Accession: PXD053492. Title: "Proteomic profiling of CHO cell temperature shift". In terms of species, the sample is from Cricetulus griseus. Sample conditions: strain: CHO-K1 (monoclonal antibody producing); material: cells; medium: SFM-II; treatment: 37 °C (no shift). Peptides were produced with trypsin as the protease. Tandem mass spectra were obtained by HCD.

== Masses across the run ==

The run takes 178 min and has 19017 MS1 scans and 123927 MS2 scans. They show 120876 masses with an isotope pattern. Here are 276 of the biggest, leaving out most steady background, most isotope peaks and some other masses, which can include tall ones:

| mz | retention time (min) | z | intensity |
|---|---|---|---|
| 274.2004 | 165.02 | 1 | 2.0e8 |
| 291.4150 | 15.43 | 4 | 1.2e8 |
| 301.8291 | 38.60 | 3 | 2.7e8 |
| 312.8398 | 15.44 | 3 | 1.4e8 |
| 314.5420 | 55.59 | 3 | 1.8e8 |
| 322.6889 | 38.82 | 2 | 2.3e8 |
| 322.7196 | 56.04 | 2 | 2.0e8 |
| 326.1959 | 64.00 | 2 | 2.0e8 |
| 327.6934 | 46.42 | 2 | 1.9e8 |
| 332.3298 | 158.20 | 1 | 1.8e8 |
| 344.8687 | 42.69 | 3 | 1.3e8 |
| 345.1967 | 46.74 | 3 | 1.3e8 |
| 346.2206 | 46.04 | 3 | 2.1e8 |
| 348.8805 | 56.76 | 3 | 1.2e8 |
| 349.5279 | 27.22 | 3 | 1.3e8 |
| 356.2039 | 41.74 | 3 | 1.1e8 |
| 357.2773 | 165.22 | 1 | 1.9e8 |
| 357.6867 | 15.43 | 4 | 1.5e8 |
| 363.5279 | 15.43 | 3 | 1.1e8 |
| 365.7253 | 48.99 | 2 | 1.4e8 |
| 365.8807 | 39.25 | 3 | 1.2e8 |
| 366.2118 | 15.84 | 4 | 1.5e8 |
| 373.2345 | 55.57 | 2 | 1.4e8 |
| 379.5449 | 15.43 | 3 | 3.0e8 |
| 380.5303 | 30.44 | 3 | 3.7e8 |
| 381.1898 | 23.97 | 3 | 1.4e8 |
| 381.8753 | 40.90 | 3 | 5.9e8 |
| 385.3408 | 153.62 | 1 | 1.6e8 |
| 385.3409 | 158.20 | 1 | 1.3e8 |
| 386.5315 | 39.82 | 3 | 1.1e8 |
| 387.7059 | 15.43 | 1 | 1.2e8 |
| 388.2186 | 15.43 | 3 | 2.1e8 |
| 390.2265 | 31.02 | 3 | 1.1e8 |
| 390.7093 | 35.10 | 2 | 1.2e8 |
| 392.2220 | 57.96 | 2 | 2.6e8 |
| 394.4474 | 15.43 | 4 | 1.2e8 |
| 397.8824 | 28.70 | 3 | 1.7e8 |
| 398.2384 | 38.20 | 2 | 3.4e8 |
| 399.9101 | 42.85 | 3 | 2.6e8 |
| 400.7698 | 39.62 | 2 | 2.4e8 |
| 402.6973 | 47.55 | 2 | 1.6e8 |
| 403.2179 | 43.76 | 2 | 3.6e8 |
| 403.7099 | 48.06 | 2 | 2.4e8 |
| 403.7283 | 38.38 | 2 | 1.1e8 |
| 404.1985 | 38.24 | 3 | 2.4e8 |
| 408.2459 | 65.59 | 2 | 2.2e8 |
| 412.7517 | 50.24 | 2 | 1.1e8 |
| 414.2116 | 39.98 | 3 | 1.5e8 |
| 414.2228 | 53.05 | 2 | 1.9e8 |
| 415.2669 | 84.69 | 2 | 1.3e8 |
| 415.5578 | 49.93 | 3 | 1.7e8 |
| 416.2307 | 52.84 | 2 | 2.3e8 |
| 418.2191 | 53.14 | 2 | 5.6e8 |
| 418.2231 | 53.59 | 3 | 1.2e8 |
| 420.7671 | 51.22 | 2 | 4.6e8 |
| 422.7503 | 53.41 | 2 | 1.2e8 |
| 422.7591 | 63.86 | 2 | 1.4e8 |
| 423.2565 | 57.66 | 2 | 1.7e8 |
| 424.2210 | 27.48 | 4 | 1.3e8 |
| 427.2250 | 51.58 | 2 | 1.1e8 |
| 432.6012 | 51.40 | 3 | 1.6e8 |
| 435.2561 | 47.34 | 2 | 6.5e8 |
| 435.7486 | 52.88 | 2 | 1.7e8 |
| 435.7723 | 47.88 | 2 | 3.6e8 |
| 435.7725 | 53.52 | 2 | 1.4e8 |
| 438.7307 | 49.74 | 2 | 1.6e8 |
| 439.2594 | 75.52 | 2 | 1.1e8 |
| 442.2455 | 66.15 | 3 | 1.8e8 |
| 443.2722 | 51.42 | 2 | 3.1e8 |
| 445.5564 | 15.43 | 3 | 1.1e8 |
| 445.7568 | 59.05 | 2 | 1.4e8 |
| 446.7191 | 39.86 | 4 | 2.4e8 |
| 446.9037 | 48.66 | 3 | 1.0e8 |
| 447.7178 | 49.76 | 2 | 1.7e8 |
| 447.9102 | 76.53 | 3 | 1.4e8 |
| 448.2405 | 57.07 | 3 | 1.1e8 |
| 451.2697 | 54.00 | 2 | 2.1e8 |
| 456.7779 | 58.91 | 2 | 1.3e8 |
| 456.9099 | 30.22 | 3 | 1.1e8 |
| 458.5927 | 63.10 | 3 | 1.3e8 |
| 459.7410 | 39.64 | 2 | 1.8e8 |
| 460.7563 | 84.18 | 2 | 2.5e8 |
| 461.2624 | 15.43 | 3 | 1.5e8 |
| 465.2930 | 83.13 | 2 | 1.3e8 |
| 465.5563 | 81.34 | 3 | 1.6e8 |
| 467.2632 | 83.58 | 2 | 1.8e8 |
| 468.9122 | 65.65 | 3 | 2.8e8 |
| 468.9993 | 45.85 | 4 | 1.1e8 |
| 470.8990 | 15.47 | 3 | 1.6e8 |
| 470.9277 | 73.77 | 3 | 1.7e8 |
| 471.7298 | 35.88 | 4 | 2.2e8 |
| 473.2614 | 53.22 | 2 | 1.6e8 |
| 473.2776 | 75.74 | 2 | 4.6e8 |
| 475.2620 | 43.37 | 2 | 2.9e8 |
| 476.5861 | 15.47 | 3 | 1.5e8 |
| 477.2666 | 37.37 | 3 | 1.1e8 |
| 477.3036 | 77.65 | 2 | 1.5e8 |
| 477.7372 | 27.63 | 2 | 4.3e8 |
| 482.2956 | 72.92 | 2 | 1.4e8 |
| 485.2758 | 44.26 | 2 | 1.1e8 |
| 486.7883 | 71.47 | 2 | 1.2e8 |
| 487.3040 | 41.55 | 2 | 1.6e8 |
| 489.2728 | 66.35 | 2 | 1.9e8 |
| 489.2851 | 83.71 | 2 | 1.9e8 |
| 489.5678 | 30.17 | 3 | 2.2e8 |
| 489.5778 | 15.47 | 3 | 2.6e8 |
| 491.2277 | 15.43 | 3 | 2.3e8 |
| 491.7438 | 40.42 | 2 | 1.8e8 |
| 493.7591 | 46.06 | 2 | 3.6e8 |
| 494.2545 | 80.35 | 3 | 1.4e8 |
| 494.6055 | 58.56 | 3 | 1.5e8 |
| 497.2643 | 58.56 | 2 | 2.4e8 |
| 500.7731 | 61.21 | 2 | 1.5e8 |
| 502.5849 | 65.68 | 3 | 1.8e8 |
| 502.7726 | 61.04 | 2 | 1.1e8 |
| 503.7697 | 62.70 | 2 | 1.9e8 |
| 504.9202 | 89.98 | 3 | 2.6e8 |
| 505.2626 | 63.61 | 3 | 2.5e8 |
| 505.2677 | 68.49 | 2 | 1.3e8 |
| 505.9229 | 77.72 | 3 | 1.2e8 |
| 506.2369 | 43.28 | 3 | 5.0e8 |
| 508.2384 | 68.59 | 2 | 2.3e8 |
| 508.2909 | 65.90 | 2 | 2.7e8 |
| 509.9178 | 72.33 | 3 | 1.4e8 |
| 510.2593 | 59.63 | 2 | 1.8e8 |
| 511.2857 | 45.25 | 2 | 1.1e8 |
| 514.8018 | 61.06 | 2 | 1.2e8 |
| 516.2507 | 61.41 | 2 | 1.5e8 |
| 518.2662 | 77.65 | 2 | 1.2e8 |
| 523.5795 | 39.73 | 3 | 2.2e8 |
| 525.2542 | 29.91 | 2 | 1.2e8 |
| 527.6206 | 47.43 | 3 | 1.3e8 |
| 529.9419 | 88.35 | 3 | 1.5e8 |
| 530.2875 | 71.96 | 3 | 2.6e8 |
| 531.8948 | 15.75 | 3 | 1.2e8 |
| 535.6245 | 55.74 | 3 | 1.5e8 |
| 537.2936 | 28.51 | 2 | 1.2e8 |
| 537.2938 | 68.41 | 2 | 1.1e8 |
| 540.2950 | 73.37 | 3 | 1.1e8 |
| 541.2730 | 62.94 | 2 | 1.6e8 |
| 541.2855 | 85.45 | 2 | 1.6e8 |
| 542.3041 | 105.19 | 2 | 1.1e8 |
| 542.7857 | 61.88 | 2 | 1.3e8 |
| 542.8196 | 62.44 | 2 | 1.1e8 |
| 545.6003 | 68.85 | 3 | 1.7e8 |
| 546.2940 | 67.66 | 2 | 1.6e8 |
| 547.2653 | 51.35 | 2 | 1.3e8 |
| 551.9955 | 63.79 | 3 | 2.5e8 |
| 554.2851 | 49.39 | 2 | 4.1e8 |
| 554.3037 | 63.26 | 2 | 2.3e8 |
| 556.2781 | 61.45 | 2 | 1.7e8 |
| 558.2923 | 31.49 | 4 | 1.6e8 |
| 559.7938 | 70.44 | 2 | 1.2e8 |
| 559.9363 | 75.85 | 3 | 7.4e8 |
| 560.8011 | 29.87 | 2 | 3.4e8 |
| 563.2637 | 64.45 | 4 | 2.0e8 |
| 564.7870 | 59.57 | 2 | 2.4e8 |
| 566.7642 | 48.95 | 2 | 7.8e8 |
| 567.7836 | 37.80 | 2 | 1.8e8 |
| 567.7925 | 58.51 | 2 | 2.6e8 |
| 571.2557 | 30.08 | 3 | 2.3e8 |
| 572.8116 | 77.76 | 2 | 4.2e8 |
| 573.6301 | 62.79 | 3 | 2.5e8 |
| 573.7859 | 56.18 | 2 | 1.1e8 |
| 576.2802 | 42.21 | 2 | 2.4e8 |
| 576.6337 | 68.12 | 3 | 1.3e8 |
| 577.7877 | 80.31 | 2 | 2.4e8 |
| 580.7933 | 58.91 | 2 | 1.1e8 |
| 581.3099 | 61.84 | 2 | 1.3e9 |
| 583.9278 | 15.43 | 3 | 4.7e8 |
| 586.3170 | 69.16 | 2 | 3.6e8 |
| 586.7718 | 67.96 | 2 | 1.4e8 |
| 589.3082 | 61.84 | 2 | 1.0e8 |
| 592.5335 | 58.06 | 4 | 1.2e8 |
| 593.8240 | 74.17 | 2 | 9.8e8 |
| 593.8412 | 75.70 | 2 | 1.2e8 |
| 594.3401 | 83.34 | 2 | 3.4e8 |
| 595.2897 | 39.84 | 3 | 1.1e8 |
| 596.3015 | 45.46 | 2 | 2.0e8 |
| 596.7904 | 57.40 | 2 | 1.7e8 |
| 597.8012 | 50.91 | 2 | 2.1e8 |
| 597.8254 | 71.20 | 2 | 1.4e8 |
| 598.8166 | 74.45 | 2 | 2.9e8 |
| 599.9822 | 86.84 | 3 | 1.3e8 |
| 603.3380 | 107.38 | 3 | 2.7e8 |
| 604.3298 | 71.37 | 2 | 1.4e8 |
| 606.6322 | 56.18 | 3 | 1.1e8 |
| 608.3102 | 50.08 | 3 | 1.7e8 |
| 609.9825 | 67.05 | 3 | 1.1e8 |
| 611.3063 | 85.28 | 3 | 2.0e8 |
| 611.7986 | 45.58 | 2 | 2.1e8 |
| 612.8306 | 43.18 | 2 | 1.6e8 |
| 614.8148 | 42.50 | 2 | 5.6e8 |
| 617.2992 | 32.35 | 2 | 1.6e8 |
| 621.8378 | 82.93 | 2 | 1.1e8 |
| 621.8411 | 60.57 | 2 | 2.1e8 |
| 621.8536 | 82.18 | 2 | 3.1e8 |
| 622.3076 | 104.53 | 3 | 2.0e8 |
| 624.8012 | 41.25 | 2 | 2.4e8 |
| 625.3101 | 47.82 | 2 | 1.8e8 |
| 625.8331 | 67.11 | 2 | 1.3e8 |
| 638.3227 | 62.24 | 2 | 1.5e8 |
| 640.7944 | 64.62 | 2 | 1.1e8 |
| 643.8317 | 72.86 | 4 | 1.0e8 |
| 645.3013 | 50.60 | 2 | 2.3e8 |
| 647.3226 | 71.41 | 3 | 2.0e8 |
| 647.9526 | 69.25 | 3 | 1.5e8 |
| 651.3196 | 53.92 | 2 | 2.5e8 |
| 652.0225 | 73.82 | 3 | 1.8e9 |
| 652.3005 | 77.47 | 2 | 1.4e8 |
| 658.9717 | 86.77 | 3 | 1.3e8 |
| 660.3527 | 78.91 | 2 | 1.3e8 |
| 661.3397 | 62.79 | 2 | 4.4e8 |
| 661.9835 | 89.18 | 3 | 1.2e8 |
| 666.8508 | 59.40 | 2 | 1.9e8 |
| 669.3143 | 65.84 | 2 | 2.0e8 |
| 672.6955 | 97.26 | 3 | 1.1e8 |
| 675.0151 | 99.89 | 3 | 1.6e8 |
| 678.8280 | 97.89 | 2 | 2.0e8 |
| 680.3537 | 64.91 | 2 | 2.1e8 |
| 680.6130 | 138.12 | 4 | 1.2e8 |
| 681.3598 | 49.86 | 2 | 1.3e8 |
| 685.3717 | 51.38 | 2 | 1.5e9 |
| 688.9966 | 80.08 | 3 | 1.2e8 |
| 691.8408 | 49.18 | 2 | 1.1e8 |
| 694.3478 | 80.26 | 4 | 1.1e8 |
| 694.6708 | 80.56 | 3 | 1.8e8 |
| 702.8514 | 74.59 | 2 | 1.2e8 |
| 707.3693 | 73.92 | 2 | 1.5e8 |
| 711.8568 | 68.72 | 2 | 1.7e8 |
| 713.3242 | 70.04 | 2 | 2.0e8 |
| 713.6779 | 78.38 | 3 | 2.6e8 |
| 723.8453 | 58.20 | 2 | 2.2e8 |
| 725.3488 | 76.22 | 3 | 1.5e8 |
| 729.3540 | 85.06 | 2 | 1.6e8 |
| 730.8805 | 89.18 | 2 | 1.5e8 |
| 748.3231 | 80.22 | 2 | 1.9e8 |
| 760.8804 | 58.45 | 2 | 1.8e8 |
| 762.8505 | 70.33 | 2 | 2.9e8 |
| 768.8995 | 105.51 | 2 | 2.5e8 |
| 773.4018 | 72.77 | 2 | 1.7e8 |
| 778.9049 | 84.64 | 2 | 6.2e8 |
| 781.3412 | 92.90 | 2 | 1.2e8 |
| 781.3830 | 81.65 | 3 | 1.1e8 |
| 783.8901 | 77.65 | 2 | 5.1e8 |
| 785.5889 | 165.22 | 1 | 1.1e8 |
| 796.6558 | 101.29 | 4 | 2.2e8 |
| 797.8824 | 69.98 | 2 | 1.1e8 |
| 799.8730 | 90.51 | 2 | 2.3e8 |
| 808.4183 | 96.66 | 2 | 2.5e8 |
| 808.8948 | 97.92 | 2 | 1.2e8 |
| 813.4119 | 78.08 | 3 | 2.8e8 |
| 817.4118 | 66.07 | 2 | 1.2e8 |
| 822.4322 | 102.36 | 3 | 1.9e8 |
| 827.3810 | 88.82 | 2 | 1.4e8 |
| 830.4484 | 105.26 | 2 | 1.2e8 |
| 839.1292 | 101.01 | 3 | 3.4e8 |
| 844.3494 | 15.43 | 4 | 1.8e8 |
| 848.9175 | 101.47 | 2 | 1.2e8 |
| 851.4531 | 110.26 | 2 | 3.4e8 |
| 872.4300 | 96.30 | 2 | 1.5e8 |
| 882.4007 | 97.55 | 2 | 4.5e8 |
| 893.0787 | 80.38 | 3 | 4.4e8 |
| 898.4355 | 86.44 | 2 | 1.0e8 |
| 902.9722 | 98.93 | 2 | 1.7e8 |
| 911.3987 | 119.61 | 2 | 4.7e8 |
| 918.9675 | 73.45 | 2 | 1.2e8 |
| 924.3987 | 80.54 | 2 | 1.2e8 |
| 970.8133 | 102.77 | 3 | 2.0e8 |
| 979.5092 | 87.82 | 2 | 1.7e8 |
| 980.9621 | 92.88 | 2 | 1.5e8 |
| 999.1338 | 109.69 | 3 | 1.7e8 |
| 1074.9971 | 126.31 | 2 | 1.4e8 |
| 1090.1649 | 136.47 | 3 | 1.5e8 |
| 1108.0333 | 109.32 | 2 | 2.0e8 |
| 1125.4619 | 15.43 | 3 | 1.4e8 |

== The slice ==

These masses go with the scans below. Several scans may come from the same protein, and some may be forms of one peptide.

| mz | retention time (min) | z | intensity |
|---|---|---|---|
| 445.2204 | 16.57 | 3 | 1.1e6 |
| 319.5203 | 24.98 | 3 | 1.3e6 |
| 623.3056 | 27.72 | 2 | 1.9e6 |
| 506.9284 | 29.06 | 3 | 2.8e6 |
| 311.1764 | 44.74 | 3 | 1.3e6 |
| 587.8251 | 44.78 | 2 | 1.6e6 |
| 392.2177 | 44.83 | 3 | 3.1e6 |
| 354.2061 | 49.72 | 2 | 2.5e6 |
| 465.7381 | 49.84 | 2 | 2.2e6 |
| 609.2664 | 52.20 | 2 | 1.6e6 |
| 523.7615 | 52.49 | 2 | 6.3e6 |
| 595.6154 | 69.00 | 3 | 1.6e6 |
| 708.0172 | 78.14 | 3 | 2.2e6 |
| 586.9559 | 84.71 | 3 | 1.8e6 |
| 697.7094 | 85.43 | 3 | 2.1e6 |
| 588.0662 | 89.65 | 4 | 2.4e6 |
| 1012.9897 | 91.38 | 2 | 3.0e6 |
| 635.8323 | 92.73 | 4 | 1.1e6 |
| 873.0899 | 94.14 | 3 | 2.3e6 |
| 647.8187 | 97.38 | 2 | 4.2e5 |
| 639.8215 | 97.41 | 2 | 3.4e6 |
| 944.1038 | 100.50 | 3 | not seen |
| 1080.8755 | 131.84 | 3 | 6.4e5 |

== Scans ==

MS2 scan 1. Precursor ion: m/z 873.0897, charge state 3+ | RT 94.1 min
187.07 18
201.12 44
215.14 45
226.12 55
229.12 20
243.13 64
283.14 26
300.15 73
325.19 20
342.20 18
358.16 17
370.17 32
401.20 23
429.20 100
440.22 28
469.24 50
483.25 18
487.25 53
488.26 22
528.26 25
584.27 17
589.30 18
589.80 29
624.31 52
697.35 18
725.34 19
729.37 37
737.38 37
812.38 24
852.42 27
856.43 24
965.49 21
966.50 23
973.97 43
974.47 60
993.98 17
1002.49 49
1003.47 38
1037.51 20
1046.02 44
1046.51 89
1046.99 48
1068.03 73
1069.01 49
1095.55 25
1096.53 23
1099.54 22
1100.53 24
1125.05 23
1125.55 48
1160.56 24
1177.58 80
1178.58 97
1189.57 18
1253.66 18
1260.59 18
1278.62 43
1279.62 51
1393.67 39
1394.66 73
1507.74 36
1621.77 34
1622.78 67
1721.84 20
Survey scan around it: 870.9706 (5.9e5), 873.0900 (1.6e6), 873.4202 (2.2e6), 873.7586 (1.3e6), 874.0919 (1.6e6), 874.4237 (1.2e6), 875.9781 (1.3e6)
Peptide candidates:
#1 ADIEVSGPQVDIDTPDIDIHGPEGK (confident)
From: Neuroblast differentiation-associated protein AHNAK isoform X20 (Ahnak, A0A9J7GVT0)
Ion assignments: b2+ 187.07; GPQ internal 283.14; b3+ 300.15; PQV internal 325.19; IEV internal 342.20; DIE internal 358.16; SGPQ internal 370.17; a4+ 401.20; b4+ 429.20; PQVD internal 440.22; y5-H2O+ 469.24; y9++ 483.25; y5+ 487.25; b5+ 528.26; y11++ 589.30; y6+ 624.31; y7+ 737.38; y8+ 852.42; y9+ 965.49; y9+ M+1 966.50; y11-NH3+ 1160.56; y11+ 1177.58; y11+ M+1 1178.58; y12+ 1278.62; y12+ M+1 1279.62; y13+ 1393.67; y15+ 1621.77

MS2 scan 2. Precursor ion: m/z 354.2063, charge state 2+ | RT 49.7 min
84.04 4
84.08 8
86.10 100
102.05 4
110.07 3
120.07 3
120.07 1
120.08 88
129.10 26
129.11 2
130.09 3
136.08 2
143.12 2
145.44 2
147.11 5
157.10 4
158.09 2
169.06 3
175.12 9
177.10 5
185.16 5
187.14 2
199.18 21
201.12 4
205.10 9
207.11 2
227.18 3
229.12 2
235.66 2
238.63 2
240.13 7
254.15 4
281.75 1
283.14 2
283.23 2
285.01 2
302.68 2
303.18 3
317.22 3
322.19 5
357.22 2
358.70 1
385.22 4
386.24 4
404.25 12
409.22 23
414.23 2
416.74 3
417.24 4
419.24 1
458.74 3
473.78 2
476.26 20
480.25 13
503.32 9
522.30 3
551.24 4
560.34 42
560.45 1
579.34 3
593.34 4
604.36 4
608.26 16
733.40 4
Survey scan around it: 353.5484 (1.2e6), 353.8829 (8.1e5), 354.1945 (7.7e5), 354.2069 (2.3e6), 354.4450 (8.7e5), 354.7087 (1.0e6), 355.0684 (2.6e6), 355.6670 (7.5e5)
Peptide candidates:
#1 FGVSGLK (confident)
From: Neuroblast differentiation-associated protein AHNAK isoform X20 (Ahnak, A0A9J7GVT0)
Ion assignments: K-NH3 immonium 84.08; L/I immonium 86.10; F immonium 120.08; y1-H2O+ 129.10; y1-NH3+ 130.09; y1+ 147.11; GV internal 157.10; a2+ 177.10; b2+ 205.10; y3+ 317.22; y4-H2O+ 386.24; y4+ 404.25; y5+ 503.32; y6+ 560.34

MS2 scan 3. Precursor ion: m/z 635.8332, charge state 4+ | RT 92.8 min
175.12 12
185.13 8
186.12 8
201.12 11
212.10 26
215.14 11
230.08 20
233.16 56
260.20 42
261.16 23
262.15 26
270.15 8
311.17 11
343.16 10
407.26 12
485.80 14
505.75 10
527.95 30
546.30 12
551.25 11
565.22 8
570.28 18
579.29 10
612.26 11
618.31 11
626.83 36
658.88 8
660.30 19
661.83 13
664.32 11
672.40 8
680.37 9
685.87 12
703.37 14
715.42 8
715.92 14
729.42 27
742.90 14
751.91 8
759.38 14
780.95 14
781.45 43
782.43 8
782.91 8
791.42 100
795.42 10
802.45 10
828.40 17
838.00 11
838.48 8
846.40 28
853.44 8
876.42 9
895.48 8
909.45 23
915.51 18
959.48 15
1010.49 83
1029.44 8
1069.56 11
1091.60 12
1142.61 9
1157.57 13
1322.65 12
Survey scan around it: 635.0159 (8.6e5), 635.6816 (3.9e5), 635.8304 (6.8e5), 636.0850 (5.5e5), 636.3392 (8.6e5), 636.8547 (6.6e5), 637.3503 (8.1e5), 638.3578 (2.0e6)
Peptide candidates:
#1 VKADMDVSLPNVEGDLKGPSLDIK (probable)
From: Neuroblast differentiation-associated protein AHNAK isoform X20 (Ahnak, A0A9J7GVT0)
Ion assignments: y2+ 260.20; PNV internal 311.17; NVE internal 343.16; y9++ 485.80; y15+++ 527.95; PNVEGD internal 612.26; b12-NH3++ 626.83; b6+ 660.30; y6+ 672.40; y13++ 685.87; y7+ 729.42; y14++ 742.90; b7+ 759.38; y15-H2O++ 782.43; y15-NH3++ 782.91; y15++ 791.42; b8-H2O+ 828.40; b8+ 846.40; b9+ 959.48

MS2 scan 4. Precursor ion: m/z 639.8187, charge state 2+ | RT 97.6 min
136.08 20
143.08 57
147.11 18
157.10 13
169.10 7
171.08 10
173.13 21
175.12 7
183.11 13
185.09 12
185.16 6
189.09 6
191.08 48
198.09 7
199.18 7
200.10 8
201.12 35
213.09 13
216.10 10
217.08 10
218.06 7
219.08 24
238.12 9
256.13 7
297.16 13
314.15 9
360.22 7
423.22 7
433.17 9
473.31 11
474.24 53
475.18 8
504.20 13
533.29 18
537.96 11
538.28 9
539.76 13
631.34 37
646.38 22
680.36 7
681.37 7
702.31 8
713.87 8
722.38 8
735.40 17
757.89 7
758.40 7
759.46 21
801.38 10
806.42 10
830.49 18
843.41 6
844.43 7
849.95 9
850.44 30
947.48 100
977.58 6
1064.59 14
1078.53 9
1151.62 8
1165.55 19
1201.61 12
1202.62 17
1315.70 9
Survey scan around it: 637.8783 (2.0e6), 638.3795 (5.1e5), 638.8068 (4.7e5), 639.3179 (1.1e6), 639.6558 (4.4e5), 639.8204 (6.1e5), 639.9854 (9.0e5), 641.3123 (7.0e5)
Peptide candidates:
#1 ISMPDFDLNVK (confident)
From: Neuroblast differentiation-associated protein AHNAK isoform X20 (Ahnak, A0A9J7GVT0)
Ion assignments: y1+ 147.11; a2+ 173.13; b2-H2O+ 183.11; b2+ 201.12; b3-H2O+ 314.15; y3+ 360.22; y4+ 473.31; y8++ 474.24; PDFD internal 475.18; y9++ 539.76; PDFDLN internal 702.31; y6+ 735.40; y7+ 850.44; y8+ 947.48; y9+ 1078.53; y10+ 1165.55

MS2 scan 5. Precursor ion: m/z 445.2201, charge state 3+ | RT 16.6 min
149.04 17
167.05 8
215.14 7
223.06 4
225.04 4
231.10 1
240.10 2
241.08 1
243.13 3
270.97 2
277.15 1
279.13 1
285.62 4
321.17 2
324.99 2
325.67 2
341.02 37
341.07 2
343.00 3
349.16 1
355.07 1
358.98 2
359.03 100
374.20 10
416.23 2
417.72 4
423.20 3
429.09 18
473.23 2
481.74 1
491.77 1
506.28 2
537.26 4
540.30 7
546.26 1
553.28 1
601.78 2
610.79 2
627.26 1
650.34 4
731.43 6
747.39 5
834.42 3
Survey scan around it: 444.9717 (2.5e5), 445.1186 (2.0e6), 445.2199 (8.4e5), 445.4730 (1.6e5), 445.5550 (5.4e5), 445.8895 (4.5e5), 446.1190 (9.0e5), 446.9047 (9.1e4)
Peptide candidates:
#1 LEEQSPPHGSPR (confident)
From: Evolutionarily conserved signaling intermediate in Toll pathway, mitochondrial (Ecsit, G3H694)
Ion assignments: a2+ 215.14; b2+ 243.13; y5++ 277.15; y6++ 325.67; y7++ 374.20; y4+ 416.23; y8++ 417.72; y9-NH3++ 473.23; y9++ 481.74; y10-H2O++ 537.26; y10++ 546.26; y5+ 553.28; y11-H2O++ 601.78; y11++ 610.79; y6+ 650.34; y7+ 747.39; y8+ 834.42

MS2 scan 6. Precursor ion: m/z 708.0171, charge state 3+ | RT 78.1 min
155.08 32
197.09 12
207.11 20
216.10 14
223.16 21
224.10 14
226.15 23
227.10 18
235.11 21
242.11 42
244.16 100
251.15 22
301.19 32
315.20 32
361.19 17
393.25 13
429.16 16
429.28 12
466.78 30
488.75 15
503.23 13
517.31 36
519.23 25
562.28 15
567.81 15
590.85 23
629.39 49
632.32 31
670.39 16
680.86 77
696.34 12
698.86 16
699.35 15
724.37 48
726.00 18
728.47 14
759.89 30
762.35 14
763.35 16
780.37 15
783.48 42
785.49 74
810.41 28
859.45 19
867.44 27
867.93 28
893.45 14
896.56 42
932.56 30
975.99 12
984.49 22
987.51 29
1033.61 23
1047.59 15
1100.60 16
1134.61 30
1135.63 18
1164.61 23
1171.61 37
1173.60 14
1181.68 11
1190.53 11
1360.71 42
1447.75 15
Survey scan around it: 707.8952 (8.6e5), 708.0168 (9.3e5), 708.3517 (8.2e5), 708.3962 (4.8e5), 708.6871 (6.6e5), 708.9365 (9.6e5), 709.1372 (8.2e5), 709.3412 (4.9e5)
Peptide candidates:
#1 GPSFNTASPESDFGVSLKGPK (confident)
From: Neuroblast differentiation-associated protein AHNAK isoform X20 (Ahnak, A0A9J7GVT0)
Ion assignments: b2+ 155.08; SF-CO internal 207.11; NT internal 216.10; b3-H2O+ 224.10; y2-H2O+ 226.15; PE internal 227.10; SF internal 235.11; b3+ 242.11; y2+ 244.16; y3+ 301.19; y6++ 315.20; y8++ 393.25; PESD internal 429.16; y4+ 429.28; y9++ 466.78; b5+ 503.23; y11++ 567.81; y6+ 629.39; y13++ 680.86; y14++ 724.37; y7+ 728.47; y15++ 759.89; b8+ 762.35; y8+ 785.49; y16++ 810.41; y17++ 867.44; y9+ 932.56; y19-NH3++ 975.99; y19++ 984.49; y10+ 1047.59; y11+ 1134.61; y13+ 1360.71; y14+ 1447.75

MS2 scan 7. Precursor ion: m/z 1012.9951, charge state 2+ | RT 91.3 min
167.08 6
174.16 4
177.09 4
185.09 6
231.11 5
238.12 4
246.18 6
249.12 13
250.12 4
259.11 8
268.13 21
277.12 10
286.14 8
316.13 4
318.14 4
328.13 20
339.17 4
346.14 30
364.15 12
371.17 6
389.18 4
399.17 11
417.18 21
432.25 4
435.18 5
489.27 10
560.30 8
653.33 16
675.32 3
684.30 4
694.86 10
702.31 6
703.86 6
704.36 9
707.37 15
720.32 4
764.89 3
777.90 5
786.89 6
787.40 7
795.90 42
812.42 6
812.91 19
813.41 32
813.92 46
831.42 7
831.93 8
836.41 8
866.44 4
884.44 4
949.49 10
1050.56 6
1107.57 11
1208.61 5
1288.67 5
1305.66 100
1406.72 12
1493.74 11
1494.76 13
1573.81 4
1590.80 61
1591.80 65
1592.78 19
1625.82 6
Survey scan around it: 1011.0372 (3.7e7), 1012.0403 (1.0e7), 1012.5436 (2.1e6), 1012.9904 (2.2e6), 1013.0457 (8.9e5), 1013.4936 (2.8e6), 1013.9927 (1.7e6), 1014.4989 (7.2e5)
Peptide candidates:
#1 EFSAPSTPTGTLEFAGGEVK (confident)
From: Neuroblast differentiation-associated protein AHNAK isoform X20 (Ahnak, A0A9J7GVT0)
Ion assignments: PS-H2O internal 167.08; PS internal 185.09; y2+ 246.18; a2+ 249.12; b2-H2O+ 259.11; PST-H2O internal 268.13; b2+ 277.12; PST internal 286.14; b3-H2O+ 346.14; b3+ 364.15; b4-H2O+ 417.18; y4+ 432.25; b4+ 435.18; y5+ 489.27; y6+ 560.30; y13++ 653.33; y14-H2O++ 694.86; b7-H2O+ 702.31; y14++ 703.86; y14++ M+1 704.36; y7+ 707.37; b7+ 720.32; y16-H2O++ 786.89; y16-NH3++ 787.40; y16++ 795.90; y17++ 831.42; y8+ 836.41; y9+ 949.49; y10+ 1050.56; y11+ 1107.57; y12+ 1208.61; y13+ 1305.66; y14+ 1406.72; y15+ 1493.74; y16+ 1590.80; y16+ M+1 1591.80

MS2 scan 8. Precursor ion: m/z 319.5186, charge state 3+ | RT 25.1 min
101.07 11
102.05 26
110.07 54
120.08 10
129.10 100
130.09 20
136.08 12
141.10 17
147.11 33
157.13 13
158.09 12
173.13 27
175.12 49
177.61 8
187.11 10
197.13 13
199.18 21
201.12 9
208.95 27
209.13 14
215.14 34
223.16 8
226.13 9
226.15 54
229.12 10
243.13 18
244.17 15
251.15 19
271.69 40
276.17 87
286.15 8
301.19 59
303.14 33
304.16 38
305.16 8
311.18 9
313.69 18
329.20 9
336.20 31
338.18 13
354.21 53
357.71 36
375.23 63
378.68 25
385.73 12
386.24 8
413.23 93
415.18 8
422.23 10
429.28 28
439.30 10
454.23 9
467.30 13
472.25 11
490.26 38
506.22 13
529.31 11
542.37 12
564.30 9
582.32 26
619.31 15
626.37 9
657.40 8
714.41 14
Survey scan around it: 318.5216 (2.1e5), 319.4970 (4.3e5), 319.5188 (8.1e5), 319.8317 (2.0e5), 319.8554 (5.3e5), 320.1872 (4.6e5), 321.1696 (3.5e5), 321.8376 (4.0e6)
Peptide candidates:
#1 LEGDLKGPK (confident)
From: Neuroblast differentiation-associated protein AHNAK isoform X20 (Ahnak, A0A9J7GVT0)
Ion assignments: E immonium 102.05; y1-H2O+ 129.10; y1-NH3+ 130.09; y1+ 147.11; a2+ 215.14; b2+ 243.13; y2+ 244.17; y5++ 271.69; y3+ 301.19; y6++ 329.20; y7++ 357.71; y8-H2O++ 413.23; b4+ 415.18; y8++ 422.23; y4+ 429.28; y5+ 542.37; y6+ 657.40; y7+ 714.41
Another precursor seems to contribute: KPQLDVTR/3 at m/z 319.52, with y1+ 175.12; b2+ 226.15; y2+ 276.17; b3+ 354.21; y3+ 375.23; y4+ 490.26; b5+ 582.32

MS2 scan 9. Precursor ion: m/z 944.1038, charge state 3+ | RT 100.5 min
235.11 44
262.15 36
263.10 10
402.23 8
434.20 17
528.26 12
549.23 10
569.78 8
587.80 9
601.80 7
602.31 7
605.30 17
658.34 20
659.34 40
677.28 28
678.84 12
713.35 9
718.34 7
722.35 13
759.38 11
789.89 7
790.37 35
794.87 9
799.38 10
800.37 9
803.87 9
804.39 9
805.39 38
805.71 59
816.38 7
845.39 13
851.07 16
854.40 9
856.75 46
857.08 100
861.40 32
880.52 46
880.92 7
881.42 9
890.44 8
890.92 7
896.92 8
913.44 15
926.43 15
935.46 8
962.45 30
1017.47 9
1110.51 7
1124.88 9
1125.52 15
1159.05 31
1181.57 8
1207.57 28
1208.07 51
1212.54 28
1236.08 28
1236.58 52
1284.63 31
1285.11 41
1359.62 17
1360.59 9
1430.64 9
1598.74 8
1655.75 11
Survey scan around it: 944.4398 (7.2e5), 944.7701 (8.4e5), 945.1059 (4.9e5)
Peptide candidates:
#1 DFPGPPGEGLAHGPAAFSYTAIQDGDSR (confident)
From: Band 4.1-like protein 2 (Epb41l2, A0A061IIW3)
Ion assignments: a2+ 235.11; y2+ 262.15; b2+ 263.10; y4+ 434.20; y5+ 549.23; y6+ 677.28; y7+ 790.37; y26+++ 856.75; y26+++ M+1 857.08; y8+ 861.40; y17++ 896.92; y9+ 962.45; y20++ 1017.47; y22++ 1110.51; y10+ 1125.52; y23++ 1159.05; y24++ 1207.57; y24++ M+1 1208.07; y11+ 1212.54; y25++ 1236.08; y25++ M+1 1236.58; y26++ 1284.63; y12+ 1359.62; y13+ 1430.64; y15+ 1598.74; y16+ 1655.75

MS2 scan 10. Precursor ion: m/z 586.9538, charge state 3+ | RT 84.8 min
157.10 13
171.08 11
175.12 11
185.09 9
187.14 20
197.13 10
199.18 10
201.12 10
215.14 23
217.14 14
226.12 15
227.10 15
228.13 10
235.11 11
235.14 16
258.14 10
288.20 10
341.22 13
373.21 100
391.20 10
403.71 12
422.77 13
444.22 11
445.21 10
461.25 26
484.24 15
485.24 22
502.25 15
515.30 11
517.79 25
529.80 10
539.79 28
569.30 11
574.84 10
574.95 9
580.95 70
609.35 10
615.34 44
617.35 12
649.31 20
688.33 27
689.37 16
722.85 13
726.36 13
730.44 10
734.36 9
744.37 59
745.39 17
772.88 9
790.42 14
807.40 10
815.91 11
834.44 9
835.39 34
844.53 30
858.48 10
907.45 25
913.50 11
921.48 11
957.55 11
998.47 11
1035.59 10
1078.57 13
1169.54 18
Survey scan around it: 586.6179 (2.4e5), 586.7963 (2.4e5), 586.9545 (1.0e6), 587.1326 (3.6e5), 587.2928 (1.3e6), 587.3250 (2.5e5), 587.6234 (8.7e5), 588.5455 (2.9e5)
Peptide candidates:
#1 QSVFKDFYELEPEK (confident)
From: Alpha-1,4 glucan phosphorylase (Pygb, A0A3L7HE11)
Ion assignments: EP internal 227.10; y2-H2O+ 258.14; y3+ 373.21; FKD internal 391.20; b4-H2O+ 444.22; b4-NH3+ 445.21; y4-H2O+ 484.24; y4+ 502.25; parent-H2O+++ 580.95; y5+ 615.34; y10++ 649.31; b6-NH3+ 688.33; y11++ 722.85; y6-H2O+ 726.36; y6+ 744.37; y13-NH3++ 807.40; y13++ 815.91; b7-NH3+ 835.39; y7+ 907.45; b8-NH3+ 998.47; y9+ 1169.54

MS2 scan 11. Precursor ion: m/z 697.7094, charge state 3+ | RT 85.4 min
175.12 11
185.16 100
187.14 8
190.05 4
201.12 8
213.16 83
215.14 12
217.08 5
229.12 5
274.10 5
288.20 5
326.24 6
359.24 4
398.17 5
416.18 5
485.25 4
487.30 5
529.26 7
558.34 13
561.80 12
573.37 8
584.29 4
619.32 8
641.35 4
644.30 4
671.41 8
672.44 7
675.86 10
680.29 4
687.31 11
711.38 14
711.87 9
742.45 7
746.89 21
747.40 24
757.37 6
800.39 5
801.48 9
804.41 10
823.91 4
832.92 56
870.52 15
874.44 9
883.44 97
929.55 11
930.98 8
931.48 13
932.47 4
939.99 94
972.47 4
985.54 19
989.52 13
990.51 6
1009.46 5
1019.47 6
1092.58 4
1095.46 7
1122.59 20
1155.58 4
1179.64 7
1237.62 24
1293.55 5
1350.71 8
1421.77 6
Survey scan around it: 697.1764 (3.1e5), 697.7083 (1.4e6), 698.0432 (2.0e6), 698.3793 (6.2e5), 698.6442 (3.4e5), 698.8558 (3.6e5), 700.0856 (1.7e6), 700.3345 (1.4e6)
Peptide candidates:
#1 IVITGDAALDHDQALAQAIR (confident)
From: Band 4.1-like protein 2 (Epb41l2, A0A061IIW3)
Ion assignments: y1+ 175.12; a2+ 185.16; IT-CO internal 187.14; LD-CO internal 201.12; b2+ 213.16; IT internal 215.14; LD internal 229.12; TGD internal 274.10; y2+ 288.20; b3+ 326.24; y3+ 359.24; y4+ 487.30; y5+ 558.34; y10++ 561.80; y11++ 619.32; y6+ 671.41; y12++ 675.86; y13++ 711.38; y7+ 742.45; y14++ 746.89; y14++ M+1 747.40; y15++ 804.41; y16-H2O++ 823.91; y16++ 832.92; y8+ 870.52; y17-H2O++ 874.44; y17++ 883.44; y18-H2O++ 930.98; y18-NH3++ 931.48; y18++ 939.99; y9+ 985.54; y19++ 989.52; y10+ 1122.59; y11+ 1237.62; y12+ 1350.71; y13+ 1421.77

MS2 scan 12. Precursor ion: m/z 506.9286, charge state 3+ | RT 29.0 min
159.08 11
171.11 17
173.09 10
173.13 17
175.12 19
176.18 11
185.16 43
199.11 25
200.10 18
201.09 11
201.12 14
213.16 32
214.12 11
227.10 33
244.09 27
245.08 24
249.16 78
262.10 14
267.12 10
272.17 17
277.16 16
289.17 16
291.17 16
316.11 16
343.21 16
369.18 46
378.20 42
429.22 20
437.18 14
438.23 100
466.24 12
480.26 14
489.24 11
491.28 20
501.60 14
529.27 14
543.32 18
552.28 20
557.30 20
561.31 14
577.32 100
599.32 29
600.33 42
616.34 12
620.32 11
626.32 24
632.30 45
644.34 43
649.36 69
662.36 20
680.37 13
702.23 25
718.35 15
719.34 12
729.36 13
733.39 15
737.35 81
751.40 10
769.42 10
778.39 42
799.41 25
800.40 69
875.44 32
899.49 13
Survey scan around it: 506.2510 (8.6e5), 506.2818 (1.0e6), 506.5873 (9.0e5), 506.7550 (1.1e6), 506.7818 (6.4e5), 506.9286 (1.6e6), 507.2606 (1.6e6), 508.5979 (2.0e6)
Peptide candidates:
#1 GKGGVTGSPEASISGSK (probable)
From: Neuroblast differentiation-associated protein AHNAK isoform X20 (Ahnak, A0A9J7GVT0)
Ion assignments: GGV internal 214.12; y3+ 291.17; y4+ 378.20; y9-H2O++ 429.22; y9++ 438.23; y5+ 491.28; b7+ 557.30; a8+ 616.34; b8-H2O+ 626.32; b8+ 644.34; y7+ 649.36; y8+ 778.39; y9+ 875.44
Another precursor seems to contribute: YIC(+57.02)PHAPR/2 at m/z 507.25, with y1+ 175.12; y2+ 272.17; b2+ 277.16; y3+ 343.21; b3+ 437.18; y5+ 577.32; y6+ 737.35

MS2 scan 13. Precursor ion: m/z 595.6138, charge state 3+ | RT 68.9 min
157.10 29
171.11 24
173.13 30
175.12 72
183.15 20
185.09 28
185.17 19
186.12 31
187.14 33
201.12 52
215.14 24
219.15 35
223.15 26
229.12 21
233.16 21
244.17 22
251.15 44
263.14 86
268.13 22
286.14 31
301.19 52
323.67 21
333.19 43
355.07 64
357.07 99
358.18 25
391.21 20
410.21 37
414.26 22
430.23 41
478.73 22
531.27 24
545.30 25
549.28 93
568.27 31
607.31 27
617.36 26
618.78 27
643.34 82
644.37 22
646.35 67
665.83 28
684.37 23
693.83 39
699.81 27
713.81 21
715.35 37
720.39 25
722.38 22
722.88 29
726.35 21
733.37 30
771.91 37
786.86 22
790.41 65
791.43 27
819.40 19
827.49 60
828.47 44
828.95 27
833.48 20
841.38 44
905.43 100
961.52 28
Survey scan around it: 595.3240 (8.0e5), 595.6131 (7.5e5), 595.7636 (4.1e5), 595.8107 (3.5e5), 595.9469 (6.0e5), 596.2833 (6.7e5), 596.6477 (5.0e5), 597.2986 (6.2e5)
Peptide candidates:
#1 GPHVSAPSM(+15.99)DFNVEGPK (confident)
From: Neuroblast differentiation-associated protein AHNAK isoform X20 (Ahnak, A0A9J7GVT0)
Ion assignments: y2+ 244.17; VEG-H2O internal 268.13; VEG internal 286.14; y3+ 301.19; b7++ 323.67; b8-H2O++ 358.18; b4+ 391.21; y4+ 430.23; b6-H2O+ 531.27; b6+ 549.28; y11++ 618.78; y6+ 643.34; b8-H2O+ 715.35; b8+ 733.37; y7+ 790.41; y8+ 905.43

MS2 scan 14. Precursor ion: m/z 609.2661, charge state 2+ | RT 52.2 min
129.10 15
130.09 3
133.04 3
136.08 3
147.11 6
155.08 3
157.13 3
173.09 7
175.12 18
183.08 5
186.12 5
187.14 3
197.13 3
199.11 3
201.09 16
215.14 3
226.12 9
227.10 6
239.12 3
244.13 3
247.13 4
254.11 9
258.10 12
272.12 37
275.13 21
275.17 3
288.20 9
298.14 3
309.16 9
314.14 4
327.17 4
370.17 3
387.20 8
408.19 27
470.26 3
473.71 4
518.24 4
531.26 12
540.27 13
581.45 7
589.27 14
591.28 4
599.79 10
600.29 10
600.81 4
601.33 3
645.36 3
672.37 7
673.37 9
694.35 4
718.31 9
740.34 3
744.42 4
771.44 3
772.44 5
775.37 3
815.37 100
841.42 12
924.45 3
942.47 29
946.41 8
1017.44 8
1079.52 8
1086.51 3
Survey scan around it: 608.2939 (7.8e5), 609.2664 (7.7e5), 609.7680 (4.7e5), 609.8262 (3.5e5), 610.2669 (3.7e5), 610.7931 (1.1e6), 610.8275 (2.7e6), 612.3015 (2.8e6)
Peptide candidates:
#1 EAAMPEAMPDR (confident)
From: Band 4.1-like protein 2 (Epb41l2, A0A061IIW3)
Ion assignments: a2+ 173.09; y1+ 175.12; b2-H2O+ 183.08; PE-CO internal 199.11; b2+ 201.09; PE internal 227.10; a3+ 244.13; b3-H2O+ 254.11; b3+ 272.12; PEA internal 298.14; y3-NH3+ 370.17; y3+ 387.20; y7++ 408.19; y8++ 473.71; y4+ 518.24; y5+ 589.27; y6+ 718.31; y7+ 815.37; y8+ 946.41; y9+ 1017.44

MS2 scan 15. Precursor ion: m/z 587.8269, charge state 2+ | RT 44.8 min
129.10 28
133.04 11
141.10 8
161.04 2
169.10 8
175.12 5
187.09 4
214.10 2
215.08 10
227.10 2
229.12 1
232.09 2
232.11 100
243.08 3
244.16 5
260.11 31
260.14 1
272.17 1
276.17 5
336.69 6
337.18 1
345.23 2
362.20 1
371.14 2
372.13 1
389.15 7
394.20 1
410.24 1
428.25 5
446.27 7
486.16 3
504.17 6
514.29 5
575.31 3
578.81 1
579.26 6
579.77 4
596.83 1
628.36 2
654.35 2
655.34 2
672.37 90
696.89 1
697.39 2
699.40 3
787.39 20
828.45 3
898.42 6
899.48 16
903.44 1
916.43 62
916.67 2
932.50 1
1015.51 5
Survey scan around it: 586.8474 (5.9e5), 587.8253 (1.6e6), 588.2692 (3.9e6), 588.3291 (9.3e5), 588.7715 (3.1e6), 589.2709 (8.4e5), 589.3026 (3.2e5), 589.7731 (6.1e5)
Peptide candidates:
#1 FKAEASLPSPK (probable)
From: Neuroblast differentiation-associated protein AHNAK isoform X20 (Ahnak, A0A9J7GVT0)
Ion assignments: y1-H2O+ 129.10; y2+ 244.16; b2+ 276.17; y4-H2O+ 410.24; y4+ 428.25; y10++ 514.29; y7+ 699.40; y8+ 828.45; y9+ 899.48
Another precursor seems to contribute: C(+57.02)VEDPETGLR/2 at m/z 588.27, with y1+ 175.12; b2+ 260.11; y3+ 345.23; b3+ 389.15; y4+ 446.27; b4+ 504.17; y5+ 575.31; y6+ 672.37; y7+ 787.39; y8+ 916.43; y9+ 1015.51

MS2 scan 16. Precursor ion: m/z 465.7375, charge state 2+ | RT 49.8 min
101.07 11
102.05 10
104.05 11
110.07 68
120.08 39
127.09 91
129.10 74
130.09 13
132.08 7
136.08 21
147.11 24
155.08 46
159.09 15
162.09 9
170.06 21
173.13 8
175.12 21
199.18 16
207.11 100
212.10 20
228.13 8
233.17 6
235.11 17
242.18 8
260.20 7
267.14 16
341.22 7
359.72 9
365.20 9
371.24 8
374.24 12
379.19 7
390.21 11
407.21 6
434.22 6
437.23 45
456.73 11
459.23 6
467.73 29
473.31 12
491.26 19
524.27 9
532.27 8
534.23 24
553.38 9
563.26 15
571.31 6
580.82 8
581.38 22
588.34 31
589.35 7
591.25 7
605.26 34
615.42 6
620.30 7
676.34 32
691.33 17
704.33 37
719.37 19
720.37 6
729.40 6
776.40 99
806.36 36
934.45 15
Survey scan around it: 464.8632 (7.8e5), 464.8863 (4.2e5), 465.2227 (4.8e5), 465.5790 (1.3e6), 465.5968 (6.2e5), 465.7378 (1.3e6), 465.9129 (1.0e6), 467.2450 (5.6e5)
Peptide candidates:
#1 GPGMDVNLK (confident)
From: Neuroblast differentiation-associated protein AHNAK isoform X20 (Ahnak, A0A9J7GVT0)
Ion assignments: M immonium 104.05; a2+ 127.09; y1-H2O+ 129.10; y1-NH3+ 130.09; y1+ 147.11; b2+ 155.08; b3+ 212.10; y2-H2O+ 242.18; y2+ 260.20; y3+ 374.24; y8++ 437.23; parent-H2O++ 456.73; y4+ 473.31; y5+ 588.34; y6+ 719.37; y7+ 776.40

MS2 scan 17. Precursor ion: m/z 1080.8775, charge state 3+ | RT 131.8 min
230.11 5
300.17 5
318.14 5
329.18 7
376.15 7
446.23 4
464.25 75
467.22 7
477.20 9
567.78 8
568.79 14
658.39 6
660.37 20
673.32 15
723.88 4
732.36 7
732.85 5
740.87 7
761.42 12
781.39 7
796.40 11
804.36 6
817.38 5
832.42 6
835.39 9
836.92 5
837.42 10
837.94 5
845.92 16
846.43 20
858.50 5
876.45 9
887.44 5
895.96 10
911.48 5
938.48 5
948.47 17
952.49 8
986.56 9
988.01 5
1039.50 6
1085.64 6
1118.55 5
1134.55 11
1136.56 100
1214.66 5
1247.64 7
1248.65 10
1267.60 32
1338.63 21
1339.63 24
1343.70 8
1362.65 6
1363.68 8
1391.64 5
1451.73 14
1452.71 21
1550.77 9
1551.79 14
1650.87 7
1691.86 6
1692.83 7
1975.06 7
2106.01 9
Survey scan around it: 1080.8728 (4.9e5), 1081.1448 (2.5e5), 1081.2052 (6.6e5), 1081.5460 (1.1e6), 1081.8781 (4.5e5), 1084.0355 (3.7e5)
Peptide candidates:
#1 VEHTPDGVLWLDTQVVLAMPYDTPVPGYK (confident)
From: Alpha-1,4 glucan phosphorylase (Pygb, A0A3L7HE11)
Ion assignments: TQ internal 230.11; LW internal 300.17; PGY internal 318.14; TQV internal 329.18; PYD internal 376.15; y4+ 464.25; b4+ 467.22; PYDT internal 477.20; b10++ 567.78; y10++ 568.79; y6+ 660.37; PYDTPV internal 673.32; b13++ 732.36; y7+ 761.42; b14++ 796.40; b8-H2O+ 817.38; b8+ 835.39; b15-H2O++ 836.92; b15-NH3++ 837.42; b15++ 845.92; b15++ M+1 846.43; y8+ 876.45; b9+ 948.47; y9+ 1039.50; y10-H2O+ 1118.55; b10+ 1134.55; y10+ 1136.56; b11+ 1247.64; b11+ M+1 1248.65; y11+ 1267.60; y12+ 1338.63; y12+ M+1 1339.63; b12+ 1362.65; y13+ 1451.73; y14+ 1550.77

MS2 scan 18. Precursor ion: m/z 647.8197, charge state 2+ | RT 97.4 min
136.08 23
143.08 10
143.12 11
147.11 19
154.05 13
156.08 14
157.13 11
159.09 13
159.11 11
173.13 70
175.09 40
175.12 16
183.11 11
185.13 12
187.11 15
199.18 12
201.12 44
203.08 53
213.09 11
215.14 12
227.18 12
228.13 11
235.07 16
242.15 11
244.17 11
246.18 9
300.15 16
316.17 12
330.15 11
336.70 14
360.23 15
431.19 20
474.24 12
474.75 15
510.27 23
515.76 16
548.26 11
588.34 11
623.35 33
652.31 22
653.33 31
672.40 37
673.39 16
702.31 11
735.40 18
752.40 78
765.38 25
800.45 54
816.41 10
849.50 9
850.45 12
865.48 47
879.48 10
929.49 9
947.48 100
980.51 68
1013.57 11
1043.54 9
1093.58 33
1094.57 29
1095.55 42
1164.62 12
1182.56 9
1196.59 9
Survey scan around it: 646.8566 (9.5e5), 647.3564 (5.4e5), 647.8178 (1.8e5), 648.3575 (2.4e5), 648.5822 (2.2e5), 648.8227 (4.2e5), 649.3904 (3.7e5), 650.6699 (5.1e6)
Against scan 4, this peptide measures about 16.00 Da heavier. Recurring here: that scan's b2+, y1+, y3+, y6+, y8+ and y8++.
Peptide candidates:
#1 ISM(+15.99)PDFDLNVK (confident)
From: Neuroblast differentiation-associated protein AHNAK isoform X20 (Ahnak, A0A9J7GVT0)
Ion assignments: y1+ 147.11; a2+ 173.13; b2-H2O+ 183.11; b2+ 201.12; y2+ 246.18; b3-H2O+ 330.15; y3+ 360.23; y8++ 474.24; y5+ 588.34; PDFDLN internal 702.31; y6+ 735.40; y8+ 947.48
Another precursor seems to contribute: MALDIEIATYR/2 at m/z 648.34, with y1+ 175.12; b2+ 203.08; b3+ 316.17; b4+ 431.19; y4+ 510.27; y5+ 623.35; y7+ 865.48; y8+ 980.51; y9+ 1093.58; y10+ 1164.62

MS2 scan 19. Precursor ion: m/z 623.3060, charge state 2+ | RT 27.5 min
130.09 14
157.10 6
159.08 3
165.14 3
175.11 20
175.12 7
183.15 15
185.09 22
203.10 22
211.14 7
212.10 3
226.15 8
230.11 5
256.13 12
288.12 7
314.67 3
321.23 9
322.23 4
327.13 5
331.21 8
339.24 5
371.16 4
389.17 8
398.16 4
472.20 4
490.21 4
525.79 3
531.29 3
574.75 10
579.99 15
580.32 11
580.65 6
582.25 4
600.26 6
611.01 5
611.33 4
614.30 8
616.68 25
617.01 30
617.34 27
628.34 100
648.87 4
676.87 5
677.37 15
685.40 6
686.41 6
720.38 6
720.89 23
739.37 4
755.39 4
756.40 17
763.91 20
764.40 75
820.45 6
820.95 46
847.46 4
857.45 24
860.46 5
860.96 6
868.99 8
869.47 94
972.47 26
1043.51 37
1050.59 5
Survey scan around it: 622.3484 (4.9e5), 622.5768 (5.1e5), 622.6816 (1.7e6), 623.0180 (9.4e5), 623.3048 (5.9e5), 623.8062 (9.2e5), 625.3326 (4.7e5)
Peptide candidates:
#1 TTADTQPAEGVR (confident)
From: Band 4.1-like protein 2 (Epb41l2, A0A061IIW3)
Ion assignments: a2+ 175.11; y1+ 175.12; b2-H2O+ 185.09; b2+ 203.10; b3-H2O+ 256.13; TAD internal 288.12; y6++ 314.67; y3+ 331.21; b4-H2O+ 371.16; b4+ 389.17; b5-H2O+ 472.20; b5+ 490.21; y5+ 531.29; b6-H2O+ 600.26; parent-H2O++ 614.30; y6+ 628.34; y7-NH3+ 739.37; y7+ 756.40; y8+ 857.45; y9+ 972.47; y10+ 1043.51

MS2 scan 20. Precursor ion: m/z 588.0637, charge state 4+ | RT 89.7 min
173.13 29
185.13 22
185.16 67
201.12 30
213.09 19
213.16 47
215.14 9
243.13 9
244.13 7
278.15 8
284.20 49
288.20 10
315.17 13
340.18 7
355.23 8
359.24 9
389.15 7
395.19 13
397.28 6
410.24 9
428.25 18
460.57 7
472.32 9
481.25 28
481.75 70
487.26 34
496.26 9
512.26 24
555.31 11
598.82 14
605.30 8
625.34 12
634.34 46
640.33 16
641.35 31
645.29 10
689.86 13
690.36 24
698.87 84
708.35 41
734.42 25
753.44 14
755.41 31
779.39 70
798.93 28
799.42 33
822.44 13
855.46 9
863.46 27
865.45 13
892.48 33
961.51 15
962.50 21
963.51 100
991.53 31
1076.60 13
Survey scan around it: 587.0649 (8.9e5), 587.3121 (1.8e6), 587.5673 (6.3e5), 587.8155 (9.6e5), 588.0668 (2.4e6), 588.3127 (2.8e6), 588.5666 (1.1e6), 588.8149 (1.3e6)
Peptide candidates:
#1 ISVGAPDLSLEASEGGIKLPHMK (confident)
From: Neuroblast differentiation-associated protein AHNAK isoform X20 (Ahnak, A0A9J7GVT0)
Ion assignments: a2+ 173.13; b2+ 201.12; SVG internal 244.13; y2+ 278.15; SVGA internal 315.17; b5-H2O+ 410.24; b5+ 428.25; y4+ 512.26; y10++ 555.31; y11++ 598.82; y5+ 625.34; y12++ 634.34; b7+ 640.33; y18+++ 641.35; y13-H2O++ 689.86; y13-NH3++ 690.36; y13++ 698.87; y6+ 753.44; y14++ 755.41; y15++ 798.93; y15++ M+1 799.42; b9-H2O+ 822.44; y16++ 855.46; y18++ 961.51
Another precursor seems to contribute: VLALAGFEVEK/2 at m/z 588.34, with b2+ 213.16; b3+ 284.20; b4+ 397.28; y6+ 708.35; y7+ 779.39; y8+ 892.48; y9+ 963.51; y10+ 1076.60

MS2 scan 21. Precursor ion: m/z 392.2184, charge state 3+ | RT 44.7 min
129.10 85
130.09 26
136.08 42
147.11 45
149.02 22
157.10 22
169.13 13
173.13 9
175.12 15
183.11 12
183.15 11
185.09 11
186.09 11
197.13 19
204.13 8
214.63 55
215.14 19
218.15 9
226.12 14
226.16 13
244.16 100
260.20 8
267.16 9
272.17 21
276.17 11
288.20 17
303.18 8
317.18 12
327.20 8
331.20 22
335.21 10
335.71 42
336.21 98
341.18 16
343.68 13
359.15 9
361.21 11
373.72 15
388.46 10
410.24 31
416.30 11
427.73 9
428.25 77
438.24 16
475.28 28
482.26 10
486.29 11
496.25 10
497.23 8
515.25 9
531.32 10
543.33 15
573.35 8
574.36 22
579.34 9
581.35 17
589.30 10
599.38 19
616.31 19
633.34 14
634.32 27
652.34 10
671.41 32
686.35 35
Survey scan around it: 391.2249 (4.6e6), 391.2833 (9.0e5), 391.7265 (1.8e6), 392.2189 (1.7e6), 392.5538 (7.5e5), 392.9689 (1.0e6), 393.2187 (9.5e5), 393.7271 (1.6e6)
The same neutral mass as scan 15, at another charge and at about the same time. The peaks in common include scan 15's b2+, y2+ and y4+.
Peptide candidates:
#1 FKAEASLPSPK (confident)
From: Neuroblast differentiation-associated protein AHNAK isoform X20 (Ahnak, A0A9J7GVT0)
Ion assignments: y1-H2O+ 129.10; y1-NH3+ 130.09; y1+ 147.11; y3-H2O++ 157.10; y4++ 214.63; y2-H2O+ 226.16; y2+ 244.16; b2+ 276.17; y3+ 331.20; AEAS internal 359.15; y4-H2O+ 410.24; y4+ 428.25; b6-H2O+ 616.31; b6+ 634.32

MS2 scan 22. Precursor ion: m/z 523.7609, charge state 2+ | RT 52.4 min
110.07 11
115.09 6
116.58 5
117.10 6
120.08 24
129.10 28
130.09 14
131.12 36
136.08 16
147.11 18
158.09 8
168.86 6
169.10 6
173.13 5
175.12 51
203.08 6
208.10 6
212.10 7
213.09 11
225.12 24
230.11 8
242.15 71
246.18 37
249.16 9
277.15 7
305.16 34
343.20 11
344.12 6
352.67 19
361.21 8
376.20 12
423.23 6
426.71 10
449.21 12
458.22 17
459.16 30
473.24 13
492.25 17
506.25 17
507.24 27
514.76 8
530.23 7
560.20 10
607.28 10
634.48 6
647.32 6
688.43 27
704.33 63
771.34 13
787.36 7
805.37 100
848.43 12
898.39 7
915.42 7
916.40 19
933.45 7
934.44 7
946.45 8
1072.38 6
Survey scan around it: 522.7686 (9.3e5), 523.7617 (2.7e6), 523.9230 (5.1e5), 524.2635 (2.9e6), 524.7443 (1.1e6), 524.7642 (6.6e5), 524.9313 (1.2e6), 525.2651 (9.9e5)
Peptide candidates:
#1 IQTPDMDVK (confident)
From: Neuroblast differentiation-associated protein AHNAK isoform X20 (Ahnak, A0A9J7GVT0)
Ion assignments: y1-H2O+ 129.10; y1-NH3+ 130.09; y1+ 147.11; QT-H2O internal 212.10; PD internal 213.09; b2-NH3+ 225.12; QT internal 230.11; b2+ 242.15; y2+ 246.18; b3+ 343.20; PDM internal 344.12; y6++ 352.67; y3+ 361.21; y8-H2O++ 458.22; PDMD internal 459.16; y4+ 492.25; parent-H2O++ 514.76; y5+ 607.28; y6+ 704.33; y7-H2O+ 787.36; y7+ 805.37; y8-H2O+ 915.42; y8-NH3+ 916.40

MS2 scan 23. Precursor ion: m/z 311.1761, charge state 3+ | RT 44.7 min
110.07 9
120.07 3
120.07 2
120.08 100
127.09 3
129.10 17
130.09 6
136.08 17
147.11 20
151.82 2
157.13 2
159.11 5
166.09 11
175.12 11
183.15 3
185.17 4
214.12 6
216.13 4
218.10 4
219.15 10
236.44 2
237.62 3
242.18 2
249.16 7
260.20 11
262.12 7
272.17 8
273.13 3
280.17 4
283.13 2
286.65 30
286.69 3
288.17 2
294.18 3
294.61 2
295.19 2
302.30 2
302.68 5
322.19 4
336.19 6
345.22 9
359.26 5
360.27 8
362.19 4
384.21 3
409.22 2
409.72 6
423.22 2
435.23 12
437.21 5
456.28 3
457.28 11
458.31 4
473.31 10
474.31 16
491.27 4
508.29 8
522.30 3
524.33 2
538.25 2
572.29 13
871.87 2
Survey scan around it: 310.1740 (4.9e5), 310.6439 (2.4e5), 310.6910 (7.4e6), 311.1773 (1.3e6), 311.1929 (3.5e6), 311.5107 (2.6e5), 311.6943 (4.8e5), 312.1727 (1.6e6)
Peptide candidates:
#1 IFVHYPR (confident)
From: Evolutionarily conserved signaling intermediate in Toll pathway, mitochondrial (Ecsit, G3H694)
Ion assignments: H immonium 110.07; F immonium 120.08; Y immonium 136.08; y1+ 175.12; y2+ 272.17; y4++ 286.65; y5++ 336.19; y6++ 409.72; y3+ 435.23; y4+ 572.29

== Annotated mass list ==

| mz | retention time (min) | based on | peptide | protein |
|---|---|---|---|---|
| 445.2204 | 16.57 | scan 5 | LEEQSPPHGSPR | Ecsit |
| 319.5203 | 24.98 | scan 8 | LEGDLKGPK | Ahnak |
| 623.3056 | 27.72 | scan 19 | TTADTQPAEGVR | Epb41l2 |
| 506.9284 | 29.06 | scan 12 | GKGGVTGSPEASISGSK | Ahnak |
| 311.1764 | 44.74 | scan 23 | IFVHYPR | Ecsit |
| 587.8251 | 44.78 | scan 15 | FKAEASLPSPK | Ahnak |
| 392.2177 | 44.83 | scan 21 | FKAEASLPSPK | Ahnak |
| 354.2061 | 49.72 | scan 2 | FGVSGLK | Ahnak |
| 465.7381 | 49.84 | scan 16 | GPGMDVNLK | Ahnak |
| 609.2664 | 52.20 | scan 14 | EAAMPEAMPDR | Epb41l2 |
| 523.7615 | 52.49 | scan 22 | IQTPDMDVK | Ahnak |
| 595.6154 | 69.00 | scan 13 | GPHVSAPSM(+15.99)DFNVEGPK | Ahnak |
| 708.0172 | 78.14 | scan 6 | GPSFNTASPESDFGVSLKGPK | Ahnak |
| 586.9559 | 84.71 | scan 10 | QSVFKDFYELEPEK | Pygb |
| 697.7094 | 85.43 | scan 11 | IVITGDAALDHDQALAQAIR | Epb41l2 |
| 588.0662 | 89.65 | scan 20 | ISVGAPDLSLEASEGGIKLPHMK | Ahnak |
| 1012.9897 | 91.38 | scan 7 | EFSAPSTPTGTLEFAGGEVK | Ahnak |
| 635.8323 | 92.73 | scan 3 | VKADMDVSLPNVEGDLKGPSLDIK | Ahnak |
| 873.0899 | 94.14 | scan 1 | ADIEVSGPQVDIDTPDIDIHGPEGK | Ahnak |
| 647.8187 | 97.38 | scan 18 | ISM(+15.99)PDFDLNVK | Ahnak |
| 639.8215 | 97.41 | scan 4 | ISMPDFDLNVK | Ahnak |
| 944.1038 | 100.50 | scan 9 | DFPGPPGEGLAHGPAAFSYTAIQDGDSR | Epb41l2 |
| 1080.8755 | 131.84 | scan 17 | VEHTPDGVLWLDTQVVLAMPYDTPVPGYK | Pygb |

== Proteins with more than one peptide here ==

- Scans 1, 2, 3, 4, 6, 7, 8, 12, 13, 15, 16, 18, 20, 21 and 22: 13 peptides of Neuroblast differentiation-associated protein AHNAK isoform X20 (Ahnak, A0A9J7GVT0). These scans cover residues 3034-3044, 3048-3071, 3179-3187, 3297-3303, 3383-3391, 3896-3920, 4782-4792, 5065-5087, 5115-5140, 5214-5234, 5392-5408 and 5456-5475 of its 5551 residues.
- Scans 5 and 23: 2 peptides of Evolutionarily conserved signaling intermediate in Toll pathway, mitochondrial (Ecsit, G3H694). These scans cover residues 150-156 and 405-416 of its 430 residues.
- Scans 9, 11, 14 and 19: 4 peptides of Band 4.1-like protein 2 (Epb41l2, A0A061IIW3). These scans cover residues 153-164, 561-588, 836-846 and 1003-1022 of its 1050 residues.
- Scans 10 and 17: 2 peptides of Alpha-1,4 glucan phosphorylase (Pygb, A0A3L7HE11). These scans cover residues 207-235 and 466-479 of its 843 residues.